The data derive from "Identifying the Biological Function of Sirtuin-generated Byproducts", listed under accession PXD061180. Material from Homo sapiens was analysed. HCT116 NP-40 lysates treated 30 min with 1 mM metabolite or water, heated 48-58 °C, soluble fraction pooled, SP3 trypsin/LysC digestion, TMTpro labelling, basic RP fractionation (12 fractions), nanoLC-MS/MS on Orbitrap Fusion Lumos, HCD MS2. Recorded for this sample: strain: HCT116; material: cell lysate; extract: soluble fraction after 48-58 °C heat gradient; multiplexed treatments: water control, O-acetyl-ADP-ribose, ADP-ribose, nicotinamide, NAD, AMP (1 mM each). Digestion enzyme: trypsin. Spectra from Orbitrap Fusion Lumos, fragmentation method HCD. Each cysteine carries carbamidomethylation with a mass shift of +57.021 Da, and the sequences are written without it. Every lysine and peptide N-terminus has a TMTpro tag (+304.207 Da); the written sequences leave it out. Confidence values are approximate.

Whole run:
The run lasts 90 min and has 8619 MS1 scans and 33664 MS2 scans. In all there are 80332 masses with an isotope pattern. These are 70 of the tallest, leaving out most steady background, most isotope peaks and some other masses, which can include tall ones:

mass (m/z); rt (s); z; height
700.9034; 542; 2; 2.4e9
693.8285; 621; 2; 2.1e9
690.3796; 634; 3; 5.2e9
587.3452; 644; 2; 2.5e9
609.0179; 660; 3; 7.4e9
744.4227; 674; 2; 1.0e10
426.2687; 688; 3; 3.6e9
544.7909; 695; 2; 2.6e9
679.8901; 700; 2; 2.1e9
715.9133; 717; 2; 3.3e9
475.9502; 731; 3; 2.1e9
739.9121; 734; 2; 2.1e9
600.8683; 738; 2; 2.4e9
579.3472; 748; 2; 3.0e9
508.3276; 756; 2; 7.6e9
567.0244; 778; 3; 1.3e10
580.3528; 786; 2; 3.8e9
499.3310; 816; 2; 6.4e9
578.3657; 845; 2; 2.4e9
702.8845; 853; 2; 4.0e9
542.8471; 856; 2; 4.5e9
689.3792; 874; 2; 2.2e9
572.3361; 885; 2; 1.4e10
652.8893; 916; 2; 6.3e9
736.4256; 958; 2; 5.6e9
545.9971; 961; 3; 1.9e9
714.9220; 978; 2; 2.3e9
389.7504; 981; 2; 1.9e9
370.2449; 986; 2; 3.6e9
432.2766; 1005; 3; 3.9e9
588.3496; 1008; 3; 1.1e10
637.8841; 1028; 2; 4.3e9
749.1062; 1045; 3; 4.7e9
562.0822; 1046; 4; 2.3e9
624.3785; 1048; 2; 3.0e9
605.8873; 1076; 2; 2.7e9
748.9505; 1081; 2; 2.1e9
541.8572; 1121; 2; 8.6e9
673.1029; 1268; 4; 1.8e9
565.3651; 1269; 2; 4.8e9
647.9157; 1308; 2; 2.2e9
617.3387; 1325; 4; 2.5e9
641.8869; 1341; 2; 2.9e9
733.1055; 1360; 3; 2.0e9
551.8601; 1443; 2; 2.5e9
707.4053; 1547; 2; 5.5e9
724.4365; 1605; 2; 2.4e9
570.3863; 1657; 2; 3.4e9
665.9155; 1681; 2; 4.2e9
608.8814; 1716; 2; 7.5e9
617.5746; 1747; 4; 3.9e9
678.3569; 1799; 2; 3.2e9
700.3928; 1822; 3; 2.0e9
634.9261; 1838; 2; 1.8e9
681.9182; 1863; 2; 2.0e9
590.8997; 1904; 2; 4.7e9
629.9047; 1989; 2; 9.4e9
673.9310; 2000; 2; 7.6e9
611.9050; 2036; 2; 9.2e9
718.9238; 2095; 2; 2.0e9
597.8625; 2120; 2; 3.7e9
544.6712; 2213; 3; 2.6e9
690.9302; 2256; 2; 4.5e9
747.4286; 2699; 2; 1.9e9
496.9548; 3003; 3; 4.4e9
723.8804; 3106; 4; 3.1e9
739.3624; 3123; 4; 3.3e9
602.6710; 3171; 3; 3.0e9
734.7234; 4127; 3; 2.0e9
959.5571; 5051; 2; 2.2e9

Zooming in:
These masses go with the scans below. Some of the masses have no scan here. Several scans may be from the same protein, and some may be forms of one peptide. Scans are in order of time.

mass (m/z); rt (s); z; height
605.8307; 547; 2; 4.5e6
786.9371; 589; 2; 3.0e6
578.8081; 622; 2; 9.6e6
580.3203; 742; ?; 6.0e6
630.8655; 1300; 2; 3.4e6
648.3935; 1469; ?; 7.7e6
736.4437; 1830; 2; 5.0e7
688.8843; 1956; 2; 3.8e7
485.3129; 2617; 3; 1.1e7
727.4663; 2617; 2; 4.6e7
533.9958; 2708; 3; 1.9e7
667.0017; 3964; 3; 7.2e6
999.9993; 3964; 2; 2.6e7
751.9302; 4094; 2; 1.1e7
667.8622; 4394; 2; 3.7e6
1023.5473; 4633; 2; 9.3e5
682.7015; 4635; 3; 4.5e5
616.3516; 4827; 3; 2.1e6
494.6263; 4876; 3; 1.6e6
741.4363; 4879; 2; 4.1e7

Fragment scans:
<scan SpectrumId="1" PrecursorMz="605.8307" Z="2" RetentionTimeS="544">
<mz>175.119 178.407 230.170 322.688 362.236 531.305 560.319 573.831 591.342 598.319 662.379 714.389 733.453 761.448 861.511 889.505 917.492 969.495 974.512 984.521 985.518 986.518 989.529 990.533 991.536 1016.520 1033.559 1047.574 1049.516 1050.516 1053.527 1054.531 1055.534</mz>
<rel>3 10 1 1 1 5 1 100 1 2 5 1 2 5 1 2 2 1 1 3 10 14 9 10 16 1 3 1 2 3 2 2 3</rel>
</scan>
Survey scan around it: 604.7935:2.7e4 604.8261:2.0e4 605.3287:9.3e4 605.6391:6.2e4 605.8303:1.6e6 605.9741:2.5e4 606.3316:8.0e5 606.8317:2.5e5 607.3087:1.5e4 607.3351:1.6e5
Suggested sequence: GAGTAVQM[Oxidation]R
Est. probability: 0.90
Runners-up: n/a
From: Protein scribble homolog (SCRIB, Q14160)
Fragment assignments: y1 = 175.12; b1 = 362.24; parent-CH4SO++ = 573.83; b4 = 591.34; b5 = 662.38; y7-CH4SO = 714.39; a6 = 733.45; b6 = 761.45; a7 = 861.51; b7 = 889.51

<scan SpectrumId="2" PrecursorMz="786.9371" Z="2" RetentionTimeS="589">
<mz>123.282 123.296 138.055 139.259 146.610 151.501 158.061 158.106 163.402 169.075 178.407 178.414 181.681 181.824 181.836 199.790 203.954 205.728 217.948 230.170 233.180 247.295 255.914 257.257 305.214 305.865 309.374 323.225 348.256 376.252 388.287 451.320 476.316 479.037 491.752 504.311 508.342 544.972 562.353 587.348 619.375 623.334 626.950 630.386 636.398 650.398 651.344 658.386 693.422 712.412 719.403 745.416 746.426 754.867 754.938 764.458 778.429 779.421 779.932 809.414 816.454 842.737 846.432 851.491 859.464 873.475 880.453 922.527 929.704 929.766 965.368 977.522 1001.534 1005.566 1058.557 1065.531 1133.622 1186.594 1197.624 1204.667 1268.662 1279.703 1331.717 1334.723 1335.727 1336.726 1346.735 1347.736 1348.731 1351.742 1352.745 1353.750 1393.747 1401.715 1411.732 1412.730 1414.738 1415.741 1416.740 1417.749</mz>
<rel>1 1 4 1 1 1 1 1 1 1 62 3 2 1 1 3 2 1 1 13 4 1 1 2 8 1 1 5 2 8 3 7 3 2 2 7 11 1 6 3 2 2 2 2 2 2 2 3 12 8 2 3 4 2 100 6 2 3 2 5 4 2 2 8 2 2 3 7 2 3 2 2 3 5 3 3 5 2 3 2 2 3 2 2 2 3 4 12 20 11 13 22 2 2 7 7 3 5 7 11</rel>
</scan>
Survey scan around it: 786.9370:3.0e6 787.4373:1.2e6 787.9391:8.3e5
Suggested sequence: AQM[Oxidation]ASAGQGK
Est. probability: 0.99
Runners-up: n/a
From: Myosin-14 (MYH14, Q7Z406)
Fragment assignments: tag ion = 305.21; a1 = 348.26; b1 = 376.25; y1 = 451.32; a2 = 476.32; b2 = 504.31; y2 = 508.34; b3-CH4SO = 587.35; y3-NH3 = 619.38; y3 = 636.40; b3 = 651.34; b4-CH4SO = 658.39; y4 = 693.42; b5-CH4SO = 745.42; parent-CH4SO++ = 754.94; y5 = 764.46; parent-NH3++ = 778.43; b5 = 809.41; b6-CH4SO = 816.45; y6 = 851.49; b7-CH4SO = 873.48; b6 = 880.45; y7 = 922.53; b8-CH4SO = 1001.53; y8-CH4SO = 1005.57; b9-CH4SO = 1058.56; b8 = 1065.53; y9-CH4SO = 1133.62; y9 = 1197.62

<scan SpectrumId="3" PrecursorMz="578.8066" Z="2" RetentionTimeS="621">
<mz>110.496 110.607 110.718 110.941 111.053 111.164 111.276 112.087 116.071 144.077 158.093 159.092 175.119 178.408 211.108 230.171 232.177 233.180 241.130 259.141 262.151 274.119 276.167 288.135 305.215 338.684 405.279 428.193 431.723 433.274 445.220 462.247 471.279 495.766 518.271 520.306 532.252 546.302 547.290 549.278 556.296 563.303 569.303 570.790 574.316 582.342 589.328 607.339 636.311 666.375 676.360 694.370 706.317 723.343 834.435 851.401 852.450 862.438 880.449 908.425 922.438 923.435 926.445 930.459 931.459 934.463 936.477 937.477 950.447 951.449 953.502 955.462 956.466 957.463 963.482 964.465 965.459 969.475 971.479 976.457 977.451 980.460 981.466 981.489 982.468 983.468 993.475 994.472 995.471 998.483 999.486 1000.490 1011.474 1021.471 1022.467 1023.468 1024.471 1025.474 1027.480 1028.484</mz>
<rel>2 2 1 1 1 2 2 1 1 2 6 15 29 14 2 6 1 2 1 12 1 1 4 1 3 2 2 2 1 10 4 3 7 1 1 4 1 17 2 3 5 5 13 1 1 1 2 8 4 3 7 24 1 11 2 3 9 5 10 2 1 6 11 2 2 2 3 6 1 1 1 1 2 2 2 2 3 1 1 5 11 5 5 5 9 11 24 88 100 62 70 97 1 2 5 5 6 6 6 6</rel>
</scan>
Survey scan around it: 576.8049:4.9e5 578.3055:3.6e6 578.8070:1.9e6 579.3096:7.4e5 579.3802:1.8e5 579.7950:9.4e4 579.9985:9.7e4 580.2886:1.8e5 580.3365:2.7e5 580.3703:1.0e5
Suggested sequence: QSSSWTR isolated at M+1
Est. probability: 0.99
Runners-up: n/a
From: Bcl2-associated agonist of cell death (BAD, Q92934)
Fragment assignments: immonium R-NH3 = 112.09; y1-NH3 = 158.09; immonium W = 159.09; y1 = 175.12; y2-NH3 = 259.14; y2 = 276.17; tag ion = 305.22; a1 = 405.28; b1 = 433.27; y3-NH3 = 445.22; y3 = 462.25; b2 = 520.31; y4-NH3 = 532.25; y4 = 549.28; parent-H2O++ = 569.30; b3-H2O = 589.33; b3 = 607.34; y5 = 636.31; a4 = 666.38; b4-H2O = 676.36; b4 = 694.37; y6-NH3 = 706.32; y6 = 723.34; a5 = 852.45; b5-H2O = 862.44; b5 = 880.45; a6 = 953.50; b6-H2O = 963.48; b6-NH3 = 964.47; b6 = 981.49

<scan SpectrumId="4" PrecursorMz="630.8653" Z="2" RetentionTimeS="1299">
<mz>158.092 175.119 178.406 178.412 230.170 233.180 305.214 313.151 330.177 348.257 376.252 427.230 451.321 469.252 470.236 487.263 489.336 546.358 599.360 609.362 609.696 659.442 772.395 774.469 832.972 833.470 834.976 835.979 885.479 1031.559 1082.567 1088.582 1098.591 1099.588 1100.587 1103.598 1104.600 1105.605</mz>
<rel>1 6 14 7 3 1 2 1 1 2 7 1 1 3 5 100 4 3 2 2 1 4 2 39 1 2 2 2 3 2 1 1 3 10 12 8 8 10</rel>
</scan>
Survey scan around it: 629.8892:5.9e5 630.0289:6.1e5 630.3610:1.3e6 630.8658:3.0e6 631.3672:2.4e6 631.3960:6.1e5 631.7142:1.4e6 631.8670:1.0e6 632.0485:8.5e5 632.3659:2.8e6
Suggested sequence: ALGLDPSGAR
Est. probability: 0.99
Runners-up: n/a
From: WD repeat-containing protein 70 (WDR70, Q9NW82)
Fragment assignments: y1-NH3 = 158.09; y1 = 175.12; tag ion = 305.21; PSGA internal = 313.15; a1 = 348.26; b1 = 376.25; y5-H2O = 469.25; y5-NH3 = 470.24; y5 = 487.26; b2 = 489.34; b3 = 546.36; b4 = 659.44; y8 = 772.40; b5 = 774.47; y9 = 885.48

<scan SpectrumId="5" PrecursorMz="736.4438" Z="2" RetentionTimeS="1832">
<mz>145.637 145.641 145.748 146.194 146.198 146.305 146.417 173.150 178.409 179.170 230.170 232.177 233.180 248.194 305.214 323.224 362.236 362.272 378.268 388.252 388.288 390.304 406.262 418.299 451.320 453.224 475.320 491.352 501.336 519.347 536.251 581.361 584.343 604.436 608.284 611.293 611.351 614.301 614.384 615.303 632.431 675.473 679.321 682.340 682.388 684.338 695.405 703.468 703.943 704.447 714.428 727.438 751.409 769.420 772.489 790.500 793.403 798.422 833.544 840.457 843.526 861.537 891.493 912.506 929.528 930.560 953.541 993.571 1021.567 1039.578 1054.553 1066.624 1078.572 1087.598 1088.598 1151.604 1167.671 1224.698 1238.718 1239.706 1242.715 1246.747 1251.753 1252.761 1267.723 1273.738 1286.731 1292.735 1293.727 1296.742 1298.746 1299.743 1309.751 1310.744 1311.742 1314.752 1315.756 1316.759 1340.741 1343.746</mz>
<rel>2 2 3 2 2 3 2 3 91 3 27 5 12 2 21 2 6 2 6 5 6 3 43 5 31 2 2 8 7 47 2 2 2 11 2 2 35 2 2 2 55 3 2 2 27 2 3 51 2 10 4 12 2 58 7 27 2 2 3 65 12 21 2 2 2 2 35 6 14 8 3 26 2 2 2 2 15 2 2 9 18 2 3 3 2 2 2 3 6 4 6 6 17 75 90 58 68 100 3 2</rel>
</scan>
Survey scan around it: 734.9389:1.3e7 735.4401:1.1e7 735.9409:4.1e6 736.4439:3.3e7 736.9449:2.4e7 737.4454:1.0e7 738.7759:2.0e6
Suggested sequence: TLLASACK
Est. probability: 0.99
Runners-up: n/a
From: Elongator complex protein 2 (ELP2, Q6IA86)
Fragment assignments: tag ion = 305.21; a1 = 378.27; b1 = 406.26; y1 = 451.32; a2 = 491.35; b2-H2O = 501.34; b2 = 519.35; a3 = 604.44; y2 = 611.35; b3 = 632.43; a4 = 675.47; y3 = 682.39; b4 = 703.47; parent-H2O++ = 727.44; y4-H2O = 751.41; y4 = 769.42; b5-H2O = 772.49; b5 = 790.50; a6 = 833.54; y5 = 840.46; b6-H2O = 843.53; b6 = 861.54; y6 = 953.54; a7 = 993.57; b7 = 1021.57; y7 = 1066.62

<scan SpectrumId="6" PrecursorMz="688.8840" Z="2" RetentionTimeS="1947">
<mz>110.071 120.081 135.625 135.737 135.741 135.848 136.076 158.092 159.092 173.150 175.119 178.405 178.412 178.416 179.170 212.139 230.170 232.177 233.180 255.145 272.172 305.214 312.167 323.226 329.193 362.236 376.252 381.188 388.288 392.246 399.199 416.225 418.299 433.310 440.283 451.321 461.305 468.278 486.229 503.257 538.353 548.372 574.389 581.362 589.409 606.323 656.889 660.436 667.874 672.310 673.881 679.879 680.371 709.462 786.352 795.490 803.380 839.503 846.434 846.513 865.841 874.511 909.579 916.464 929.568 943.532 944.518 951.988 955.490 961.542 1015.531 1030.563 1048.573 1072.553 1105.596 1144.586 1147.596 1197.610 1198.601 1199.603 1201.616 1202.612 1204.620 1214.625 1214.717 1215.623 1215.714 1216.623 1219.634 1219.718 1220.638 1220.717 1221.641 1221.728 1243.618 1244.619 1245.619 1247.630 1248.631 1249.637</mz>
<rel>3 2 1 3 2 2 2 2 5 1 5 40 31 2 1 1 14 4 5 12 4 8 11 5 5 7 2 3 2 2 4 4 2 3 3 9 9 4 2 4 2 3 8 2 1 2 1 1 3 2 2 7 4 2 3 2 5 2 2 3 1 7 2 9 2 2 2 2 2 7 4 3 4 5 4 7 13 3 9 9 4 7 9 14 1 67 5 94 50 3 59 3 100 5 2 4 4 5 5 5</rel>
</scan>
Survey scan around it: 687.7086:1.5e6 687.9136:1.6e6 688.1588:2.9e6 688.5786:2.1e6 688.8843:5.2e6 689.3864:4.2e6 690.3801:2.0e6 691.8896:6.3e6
Suggested sequence: GVLNWSSGPR
Est. probability: 0.99
Runners-up: n/a
From: Elongator complex protein 2 (ELP2, Q6IA86)
Fragment assignments: y1-NH3 = 158.09; immonium W = 159.09; y1 = 175.12; y2-NH3 = 255.15; y2 = 272.17; tag ion = 305.21; y3-NH3 = 312.17; y3 = 329.19; b1 = 362.24; y4-NH3 = 399.20; y4 = 416.23; a2 = 433.31; b2 = 461.31; y5-NH3 = 486.23; y5 = 503.26; b3 = 574.39; y6-NH3 = 672.31; parent-H2O++ = 679.88; parent-NH3++ = 680.37; y7-NH3 = 786.35; y7 = 803.38; a5 = 846.51; b5 = 874.51; y8 = 916.46; b6-H2O = 943.53; b6-NH3 = 944.52; b6 = 961.54; y9 = 1015.53; b7-H2O = 1030.56; b7 = 1048.57; b8 = 1105.60

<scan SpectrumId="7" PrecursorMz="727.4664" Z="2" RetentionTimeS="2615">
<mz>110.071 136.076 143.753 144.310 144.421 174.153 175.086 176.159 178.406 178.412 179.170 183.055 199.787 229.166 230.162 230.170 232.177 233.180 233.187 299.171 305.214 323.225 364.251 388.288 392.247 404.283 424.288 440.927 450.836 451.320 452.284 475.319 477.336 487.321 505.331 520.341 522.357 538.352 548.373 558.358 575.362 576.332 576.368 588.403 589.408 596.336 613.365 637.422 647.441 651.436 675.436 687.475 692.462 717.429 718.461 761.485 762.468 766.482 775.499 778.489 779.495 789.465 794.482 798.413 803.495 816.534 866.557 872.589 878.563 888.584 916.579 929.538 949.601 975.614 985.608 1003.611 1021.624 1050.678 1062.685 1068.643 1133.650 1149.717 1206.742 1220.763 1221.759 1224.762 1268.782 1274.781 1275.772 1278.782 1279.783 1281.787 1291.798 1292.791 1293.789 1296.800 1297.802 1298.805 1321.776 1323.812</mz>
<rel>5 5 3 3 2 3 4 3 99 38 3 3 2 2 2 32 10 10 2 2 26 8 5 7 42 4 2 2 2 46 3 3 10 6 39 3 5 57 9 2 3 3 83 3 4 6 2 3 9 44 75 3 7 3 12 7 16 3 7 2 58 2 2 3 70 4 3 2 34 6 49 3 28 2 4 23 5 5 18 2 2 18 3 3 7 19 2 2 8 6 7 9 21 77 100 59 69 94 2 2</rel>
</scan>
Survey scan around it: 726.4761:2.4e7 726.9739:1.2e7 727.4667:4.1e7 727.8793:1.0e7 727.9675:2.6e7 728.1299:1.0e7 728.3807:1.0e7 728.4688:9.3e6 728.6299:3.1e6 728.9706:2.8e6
Suggested sequence: SLAVQLSK
Est. probability: 0.99
Runners-up: n/a
From: ATPase GET3 (GET3, O43681)
Fragment assignments: AVQ internal = 299.17; tag ion = 305.21; a1 = 364.25; b1 = 392.25; y1 = 451.32; a2 = 477.34; b2-H2O = 487.32; b2 = 505.33; y2-H2O = 520.34; y2 = 538.35; a3 = 548.37; b3-H2O = 558.36; b3 = 576.37; a4 = 647.44; y3 = 651.44; b4 = 675.44; parent-H2O++ = 718.46; y4-H2O = 761.49; y4-NH3 = 762.47; a5 = 775.50; y4 = 779.50; b5 = 803.50; y5 = 878.56; a6 = 888.58; b6 = 916.58; y6 = 949.60; a7 = 975.61; b7-H2O = 985.61; b7 = 1003.61; y7 = 1062.69

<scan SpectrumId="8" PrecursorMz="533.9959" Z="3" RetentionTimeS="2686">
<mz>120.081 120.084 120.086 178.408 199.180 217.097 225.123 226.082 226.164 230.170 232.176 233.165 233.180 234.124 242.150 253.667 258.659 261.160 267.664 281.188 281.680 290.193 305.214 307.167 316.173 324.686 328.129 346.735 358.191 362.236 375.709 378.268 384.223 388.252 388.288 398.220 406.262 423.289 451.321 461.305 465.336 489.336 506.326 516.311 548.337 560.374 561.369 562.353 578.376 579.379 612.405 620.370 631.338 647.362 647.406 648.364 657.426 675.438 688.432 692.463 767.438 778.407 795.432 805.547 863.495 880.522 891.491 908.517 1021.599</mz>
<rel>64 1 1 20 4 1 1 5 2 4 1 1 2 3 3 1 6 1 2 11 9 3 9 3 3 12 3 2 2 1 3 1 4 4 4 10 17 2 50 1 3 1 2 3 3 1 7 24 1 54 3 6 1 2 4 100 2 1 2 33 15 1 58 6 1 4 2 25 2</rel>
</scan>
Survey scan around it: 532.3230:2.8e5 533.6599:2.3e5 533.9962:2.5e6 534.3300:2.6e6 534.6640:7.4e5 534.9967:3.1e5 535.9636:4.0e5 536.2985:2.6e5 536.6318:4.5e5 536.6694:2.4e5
Suggested sequence: TQNFLIQK
Est. probability: 0.99
Runners-up: n/a
From: B-cell lymphoma/leukemia 10 (BCL10, O95999)
Fragment assignments: immonium F = 120.08; y1++ = 226.16; FL-CO internal = 233.17; IQ internal = 242.15; FL internal = 261.16; y2-NH3++ = 281.68; y2++ = 290.19; tag ion = 305.21; y3++ = 346.74; a1 = 378.27; b1 = 406.26; y1 = 451.32; a2 = 506.33; b2-H2O = 516.31; y2-H2O = 561.37; y2-NH3 = 562.35; y2 = 579.38; a3 = 620.37; b3-NH3 = 631.34; b3 = 648.36; y3-NH3 = 675.44; y3 = 692.46; a4 = 767.44; b4-NH3 = 778.41; b4 = 795.43; y4 = 805.55; a5 = 880.52; b5-NH3 = 891.49; b5 = 908.52; b6 = 1021.60

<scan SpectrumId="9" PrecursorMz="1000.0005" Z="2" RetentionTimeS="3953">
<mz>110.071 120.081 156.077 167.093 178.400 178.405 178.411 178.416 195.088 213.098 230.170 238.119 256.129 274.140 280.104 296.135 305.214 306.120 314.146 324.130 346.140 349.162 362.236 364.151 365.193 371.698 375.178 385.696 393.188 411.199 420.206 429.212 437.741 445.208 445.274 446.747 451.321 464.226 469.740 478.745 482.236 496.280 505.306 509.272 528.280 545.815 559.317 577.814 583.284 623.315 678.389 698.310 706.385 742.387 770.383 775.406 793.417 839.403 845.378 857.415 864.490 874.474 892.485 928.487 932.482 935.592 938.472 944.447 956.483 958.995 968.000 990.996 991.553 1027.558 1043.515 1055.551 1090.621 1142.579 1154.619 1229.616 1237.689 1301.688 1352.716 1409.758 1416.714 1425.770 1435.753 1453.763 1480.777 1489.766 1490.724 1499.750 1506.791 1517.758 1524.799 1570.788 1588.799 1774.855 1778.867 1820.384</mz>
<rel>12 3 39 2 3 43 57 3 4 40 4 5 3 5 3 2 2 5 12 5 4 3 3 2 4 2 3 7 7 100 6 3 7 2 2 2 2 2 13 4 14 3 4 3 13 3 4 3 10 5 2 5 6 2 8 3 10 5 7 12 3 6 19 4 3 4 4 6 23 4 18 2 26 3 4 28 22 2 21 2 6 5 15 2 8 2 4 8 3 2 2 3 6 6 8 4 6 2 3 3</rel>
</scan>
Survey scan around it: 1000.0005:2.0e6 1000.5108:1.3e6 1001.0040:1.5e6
Suggested sequence: GM[Oxidation]NFSVVVFDTAPTGH
Est. probability: 0.99
Runners-up: n/a
From: ATPase GET3 (GET3, O43681)
Fragment assignments: immonium H = 110.07; immonium F = 120.08; y1 = 156.08; y2-H2O = 195.09; y2 = 213.10; PTG-H2O internal = 238.12; PTG internal = 256.13; y3-H2O = 296.14; tag ion = 305.21; y3 = 314.15; FDT-H2O internal = 346.14; b1 = 362.24; FDT internal = 364.15; y4-H2O = 393.19; y4 = 411.20; b2-CH4SO = 445.27; y5-H2O = 464.23; y5 = 482.24; b2 = 509.27; b3-CH4SO = 559.32; y6 = 583.28; b3 = 623.32; y7 = 698.31; b4-CH4SO = 706.39; a4 = 742.39; b4 = 770.38; b5-CH4SO = 793.42; b5-H2O = 839.40; y8 = 845.38; b5 = 857.42; b6-CH4SO = 892.49; a6 = 928.49; b6-H2O = 938.47; y9 = 944.45; b6 = 956.48; parent-CH4SO++ = 968.00; parent-H2O++ = 991.00; b7-CH4SO = 991.55; a7 = 1027.56; y10 = 1043.52; b7 = 1055.55; b8-CH4SO = 1090.62; y11 = 1142.58; b8 = 1154.62; y12 = 1229.62; b9-CH4SO = 1237.69; b9 = 1301.69; b10-CH4SO = 1352.72; b10 = 1416.71; b11-CH4SO = 1453.76; a11 = 1489.77; y14 = 1490.72; b11-H2O = 1499.75; b11 = 1517.76; b12-CH4SO = 1524.80; b12-H2O = 1570.79; b12 = 1588.80

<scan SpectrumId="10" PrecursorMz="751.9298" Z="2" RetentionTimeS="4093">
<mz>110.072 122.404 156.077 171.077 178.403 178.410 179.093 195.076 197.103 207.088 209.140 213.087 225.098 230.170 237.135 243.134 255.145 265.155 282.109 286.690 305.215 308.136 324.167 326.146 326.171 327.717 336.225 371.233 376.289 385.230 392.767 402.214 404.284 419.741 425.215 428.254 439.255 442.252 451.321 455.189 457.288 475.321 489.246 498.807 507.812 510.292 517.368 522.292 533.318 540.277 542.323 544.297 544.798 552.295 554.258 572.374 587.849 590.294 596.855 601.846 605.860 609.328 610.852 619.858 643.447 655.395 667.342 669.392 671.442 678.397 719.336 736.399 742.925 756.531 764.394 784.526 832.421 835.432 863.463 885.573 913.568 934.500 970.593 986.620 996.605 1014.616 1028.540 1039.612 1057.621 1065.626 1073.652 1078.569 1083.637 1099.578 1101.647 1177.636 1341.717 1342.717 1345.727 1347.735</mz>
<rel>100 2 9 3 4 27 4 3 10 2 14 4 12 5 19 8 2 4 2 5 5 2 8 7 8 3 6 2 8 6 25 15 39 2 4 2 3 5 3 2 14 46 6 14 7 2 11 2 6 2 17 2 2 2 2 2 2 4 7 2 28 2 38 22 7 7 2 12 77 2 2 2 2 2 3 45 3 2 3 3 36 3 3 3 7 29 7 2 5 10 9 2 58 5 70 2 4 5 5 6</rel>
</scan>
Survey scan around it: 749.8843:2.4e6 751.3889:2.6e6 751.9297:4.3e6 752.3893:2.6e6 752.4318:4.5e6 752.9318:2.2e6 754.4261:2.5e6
Suggested sequence: VAPVLETSHVF
Est. probability: 0.99
Runners-up: n/a
From: Elongator complex protein 2 (ELP2, Q6IA86)
Fragment assignments: immonium H = 110.07; SH-CO internal = 197.10; SH-H2O internal = 207.09; HV-CO internal = 209.14; SH internal = 225.10; HV internal = 237.14; LE internal = 243.13; y2 = 265.16; tag ion = 305.22; TSH-H2O internal = 308.14; SHV internal = 324.17; TSH internal = 326.15; a1 = 376.29; y3 = 402.21; b1 = 404.28; TSHV internal = 425.22; PVLE internal = 439.26; ETSH internal = 455.19; b2 = 475.32; y4 = 489.25; b3 = 572.37; y5 = 590.29; b9-H2O++ = 610.85; b9++ = 619.86; a4 = 643.45; b10++ = 669.39; b4 = 671.44; y6 = 719.34; parent-H2O++ = 742.93; a5 = 756.53; b5 = 784.53; y7 = 832.42; a6 = 885.57; b6 = 913.57; a7 = 986.62; b7-H2O = 996.61; b7 = 1014.62; y9 = 1028.54; a8 = 1073.65; b8-H2O = 1083.64; y10 = 1099.58; b8 = 1101.65

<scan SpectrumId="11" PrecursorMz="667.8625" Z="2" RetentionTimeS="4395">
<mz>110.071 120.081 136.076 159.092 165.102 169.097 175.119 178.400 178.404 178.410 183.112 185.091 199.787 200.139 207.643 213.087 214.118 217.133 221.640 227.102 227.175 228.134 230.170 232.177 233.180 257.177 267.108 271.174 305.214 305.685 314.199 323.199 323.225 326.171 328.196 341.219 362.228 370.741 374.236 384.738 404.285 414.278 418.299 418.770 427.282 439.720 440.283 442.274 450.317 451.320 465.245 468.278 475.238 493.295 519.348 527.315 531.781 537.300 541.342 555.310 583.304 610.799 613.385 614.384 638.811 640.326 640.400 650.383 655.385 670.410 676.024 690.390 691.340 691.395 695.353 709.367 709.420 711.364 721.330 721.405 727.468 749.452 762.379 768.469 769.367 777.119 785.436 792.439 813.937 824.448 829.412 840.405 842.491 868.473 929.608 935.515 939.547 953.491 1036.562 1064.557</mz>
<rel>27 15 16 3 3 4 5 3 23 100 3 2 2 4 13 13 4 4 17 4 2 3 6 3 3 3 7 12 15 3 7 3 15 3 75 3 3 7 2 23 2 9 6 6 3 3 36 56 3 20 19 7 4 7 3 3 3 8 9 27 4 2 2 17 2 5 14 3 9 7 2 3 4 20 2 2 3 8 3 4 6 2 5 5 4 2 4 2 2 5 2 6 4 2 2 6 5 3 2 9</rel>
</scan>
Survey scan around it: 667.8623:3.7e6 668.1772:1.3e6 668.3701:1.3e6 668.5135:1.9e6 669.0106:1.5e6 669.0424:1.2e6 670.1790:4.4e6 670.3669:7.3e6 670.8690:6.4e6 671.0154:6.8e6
Suggested sequence: unassigned

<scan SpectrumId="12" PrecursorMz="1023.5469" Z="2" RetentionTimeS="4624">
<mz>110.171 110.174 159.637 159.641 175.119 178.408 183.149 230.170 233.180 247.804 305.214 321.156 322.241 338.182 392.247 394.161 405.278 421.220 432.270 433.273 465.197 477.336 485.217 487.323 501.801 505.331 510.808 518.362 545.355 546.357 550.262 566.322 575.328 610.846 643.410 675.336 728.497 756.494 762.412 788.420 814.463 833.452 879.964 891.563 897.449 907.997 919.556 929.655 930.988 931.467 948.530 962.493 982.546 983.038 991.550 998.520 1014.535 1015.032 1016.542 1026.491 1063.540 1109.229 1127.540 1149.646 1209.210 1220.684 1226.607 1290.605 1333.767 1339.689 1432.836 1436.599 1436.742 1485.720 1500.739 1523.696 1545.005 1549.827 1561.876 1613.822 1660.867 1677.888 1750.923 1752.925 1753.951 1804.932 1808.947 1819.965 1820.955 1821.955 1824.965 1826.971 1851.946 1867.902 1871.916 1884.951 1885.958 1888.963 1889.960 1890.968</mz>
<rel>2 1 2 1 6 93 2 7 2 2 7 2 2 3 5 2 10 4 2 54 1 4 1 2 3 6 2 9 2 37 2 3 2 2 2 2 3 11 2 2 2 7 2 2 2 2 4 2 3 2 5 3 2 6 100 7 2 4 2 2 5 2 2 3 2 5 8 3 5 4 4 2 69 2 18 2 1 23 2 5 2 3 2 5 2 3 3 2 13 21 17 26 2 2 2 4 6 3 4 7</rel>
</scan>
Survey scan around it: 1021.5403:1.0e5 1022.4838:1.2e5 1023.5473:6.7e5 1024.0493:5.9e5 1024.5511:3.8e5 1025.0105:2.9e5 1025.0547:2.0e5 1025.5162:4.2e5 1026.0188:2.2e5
Suggested sequence: QLPIYTEAIVEM[Oxidation]YR
Est. probability: 0.99
Runners-up: n/a
From: Myosin-14 (MYH14, Q7Z406)
Fragment assignments: y1 = 175.12; tag ion = 305.21; y2-NH3 = 321.16; y2 = 338.18; YTE internal = 394.16; a1 = 405.28; y3-CH4SO = 421.22; b1 = 433.27; YTEA internal = 465.20; y3 = 485.22; a2 = 518.36; b2 = 546.36; y4-CH4SO = 550.26; b3 = 643.41; PIYTEA internal = 675.34; a4 = 728.50; b4 = 756.49; y6-CH4SO = 762.41; y7-CH4SO = 833.45; a5 = 891.56; y7 = 897.45; b5 = 919.56; y8-CH4SO = 962.49; parent-CH4SO++ = 991.55; parent-H2O++ = 1014.54; parent-NH3++ = 1015.03; y8 = 1026.49; y9-CH4SO = 1063.54; y9 = 1127.54; b7 = 1149.65; b8 = 1220.68; y10-CH4SO = 1226.61; y10 = 1290.61; b9 = 1333.77; y11-CH4SO = 1339.69; b10 = 1432.84; y12-CH4SO = 1436.74; y12 = 1500.74; y13-CH4SO = 1549.83; b11 = 1561.88; y13 = 1613.82

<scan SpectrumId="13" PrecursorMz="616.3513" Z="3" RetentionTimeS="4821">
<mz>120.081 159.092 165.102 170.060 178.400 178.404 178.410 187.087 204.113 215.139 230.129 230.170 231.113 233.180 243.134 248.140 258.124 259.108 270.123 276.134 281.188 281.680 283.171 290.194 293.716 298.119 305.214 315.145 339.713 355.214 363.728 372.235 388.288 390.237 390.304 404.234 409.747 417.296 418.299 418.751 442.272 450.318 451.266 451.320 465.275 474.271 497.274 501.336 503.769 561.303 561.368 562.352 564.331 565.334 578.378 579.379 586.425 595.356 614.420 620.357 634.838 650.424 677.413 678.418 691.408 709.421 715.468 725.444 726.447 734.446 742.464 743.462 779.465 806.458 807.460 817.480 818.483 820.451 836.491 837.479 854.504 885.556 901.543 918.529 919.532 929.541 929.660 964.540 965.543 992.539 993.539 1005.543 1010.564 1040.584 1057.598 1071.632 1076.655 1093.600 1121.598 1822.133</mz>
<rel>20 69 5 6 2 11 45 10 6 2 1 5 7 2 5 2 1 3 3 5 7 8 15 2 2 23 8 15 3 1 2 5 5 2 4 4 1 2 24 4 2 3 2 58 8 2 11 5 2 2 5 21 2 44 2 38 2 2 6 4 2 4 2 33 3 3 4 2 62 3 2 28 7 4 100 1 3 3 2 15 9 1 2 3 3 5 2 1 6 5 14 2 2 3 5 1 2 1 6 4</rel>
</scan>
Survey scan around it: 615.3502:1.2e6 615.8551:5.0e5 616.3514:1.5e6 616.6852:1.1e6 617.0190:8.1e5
Suggested sequence: LM[Oxidation]LEWQFQK
Est. probability: 0.99
Runners-up: n/a
From: Afadin (AFDN, P55196)
Fragment assignments: immonium F = 120.08; immonium W = 159.09; LE-CO internal = 215.14; LE internal = 243.13; QF-CO internal = 248.14; QF internal = 276.13; y2-NH3++ = 281.68; y2++ = 290.19; tag ion = 305.21; WQ internal = 315.15; y3-NH3++ = 355.21; y3++ = 363.73; a1 = 390.30; b1 = 418.30; y1 = 451.32; b2-CH4SO = 501.34; y2-H2O = 561.37; y2-NH3 = 562.35; b2 = 565.33; y2 = 579.38; b3-CH4SO = 614.42; a3 = 650.42; b3 = 678.42; y3-NH3 = 709.42; y3 = 726.45; b4-CH4SO = 743.46; a4 = 779.47; b4 = 807.46; y4-H2O = 836.49; y4-NH3 = 837.48; y4 = 854.50; b5-CH4SO = 929.54; a5 = 965.54; b5 = 993.54; y5 = 1040.58; b6-CH4SO = 1057.60; a6 = 1093.60; b6 = 1121.60

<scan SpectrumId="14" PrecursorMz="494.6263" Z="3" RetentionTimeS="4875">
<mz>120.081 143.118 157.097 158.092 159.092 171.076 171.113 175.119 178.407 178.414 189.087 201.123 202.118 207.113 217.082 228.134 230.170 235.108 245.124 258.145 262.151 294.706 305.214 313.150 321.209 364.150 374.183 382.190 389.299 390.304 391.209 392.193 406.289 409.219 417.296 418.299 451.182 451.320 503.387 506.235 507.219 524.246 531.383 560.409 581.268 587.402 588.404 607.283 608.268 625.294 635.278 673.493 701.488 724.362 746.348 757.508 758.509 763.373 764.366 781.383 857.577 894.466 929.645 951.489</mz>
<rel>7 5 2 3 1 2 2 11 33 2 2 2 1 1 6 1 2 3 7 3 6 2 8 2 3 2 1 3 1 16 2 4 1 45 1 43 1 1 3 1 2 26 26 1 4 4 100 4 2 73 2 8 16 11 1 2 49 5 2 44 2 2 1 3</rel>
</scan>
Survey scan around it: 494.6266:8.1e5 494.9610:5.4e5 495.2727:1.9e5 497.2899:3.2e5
Suggested sequence: LLGLGVTDFSR
Est. probability: 0.99
Runners-up: n/a
From: Myosin-14 (MYH14, Q7Z406)
Fragment assignments: immonium F = 120.08; LG-CO internal = 143.12; GV internal = 157.10; y1-NH3 = 158.09; LG internal = 171.11; y1 = 175.12; TD-CO internal = 189.09; VT internal = 201.12; FS-CO internal = 207.11; TD internal = 217.08; GLG internal = 228.13; FS internal = 235.11; y2-NH3 = 245.12; GVT internal = 258.15; y2 = 262.15; tag ion = 305.21; y5++ = 313.15; TDF internal = 364.15; y7-H2O++ = 382.19; a1 = 390.30; y3-H2O = 391.21; y3-NH3 = 392.19; y3 = 409.22; b1 = 418.30; TDFS internal = 451.18; a2 = 503.39; y4-H2O = 506.24; y4-NH3 = 507.22; y4 = 524.25; b2 = 531.38; a3 = 560.41; b3 = 588.40; y5-H2O = 607.28; y5-NH3 = 608.27; y5 = 625.29; a4 = 673.49; b4 = 701.49; y6 = 724.36; b5 = 758.51; y7-H2O = 763.37; y7 = 781.38; b6 = 857.58; y8 = 894.47; y9 = 951.49

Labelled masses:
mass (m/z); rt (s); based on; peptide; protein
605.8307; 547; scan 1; GAGTAVQM[Oxidation]R; SCRIB
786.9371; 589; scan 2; AQM[Oxidation]ASAGQGK; MYH14
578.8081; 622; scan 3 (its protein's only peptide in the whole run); QSSSWTR isolated at M+1; BAD (rests on one peptide)
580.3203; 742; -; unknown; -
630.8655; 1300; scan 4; ALGLDPSGAR; WDR70
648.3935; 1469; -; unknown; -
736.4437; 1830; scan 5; TLLASACK; ELP2
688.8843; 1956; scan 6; GVLNWSSGPR; ELP2
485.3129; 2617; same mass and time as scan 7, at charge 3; SLAVQLSK; GET3
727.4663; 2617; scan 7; SLAVQLSK; GET3
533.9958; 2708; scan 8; TQNFLIQK; BCL10
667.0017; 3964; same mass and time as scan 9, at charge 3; GM[Oxidation]NFSVVVFDTAPTGH; GET3
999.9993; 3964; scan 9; GM[Oxidation]NFSVVVFDTAPTGH; GET3
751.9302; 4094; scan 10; VAPVLETSHVF; ELP2
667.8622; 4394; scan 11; unknown; -
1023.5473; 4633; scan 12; QLPIYTEAIVEM[Oxidation]YR; MYH14
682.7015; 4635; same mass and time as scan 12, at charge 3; QLPIYTEAIVEM[Oxidation]YR; MYH14
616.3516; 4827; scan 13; LM[Oxidation]LEWQFQK; AFDN
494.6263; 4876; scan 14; LLGLGVTDFSR; MYH14
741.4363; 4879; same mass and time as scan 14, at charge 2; LLGLGVTDFSR; MYH14

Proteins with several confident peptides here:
- Scans 2, 12 and 14: 3 peptides of Myosin-14 (MYH14, Q7Z406). These scans cover residues 150-163, 403-413 and 1648-1657 of its 1995 residues.
- Scans 5, 6 and 10: 3 peptides of Elongator complex protein 2 (ELP2, Q6IA86). These scans cover residues 2-12, 20-29 and 580-587 of its 826 residues.
- Scans 7 and 9: 2 peptides of ATPase GET3 (GET3, O43681). These scans cover residues 56-63 and 157-172 of its 348 residues.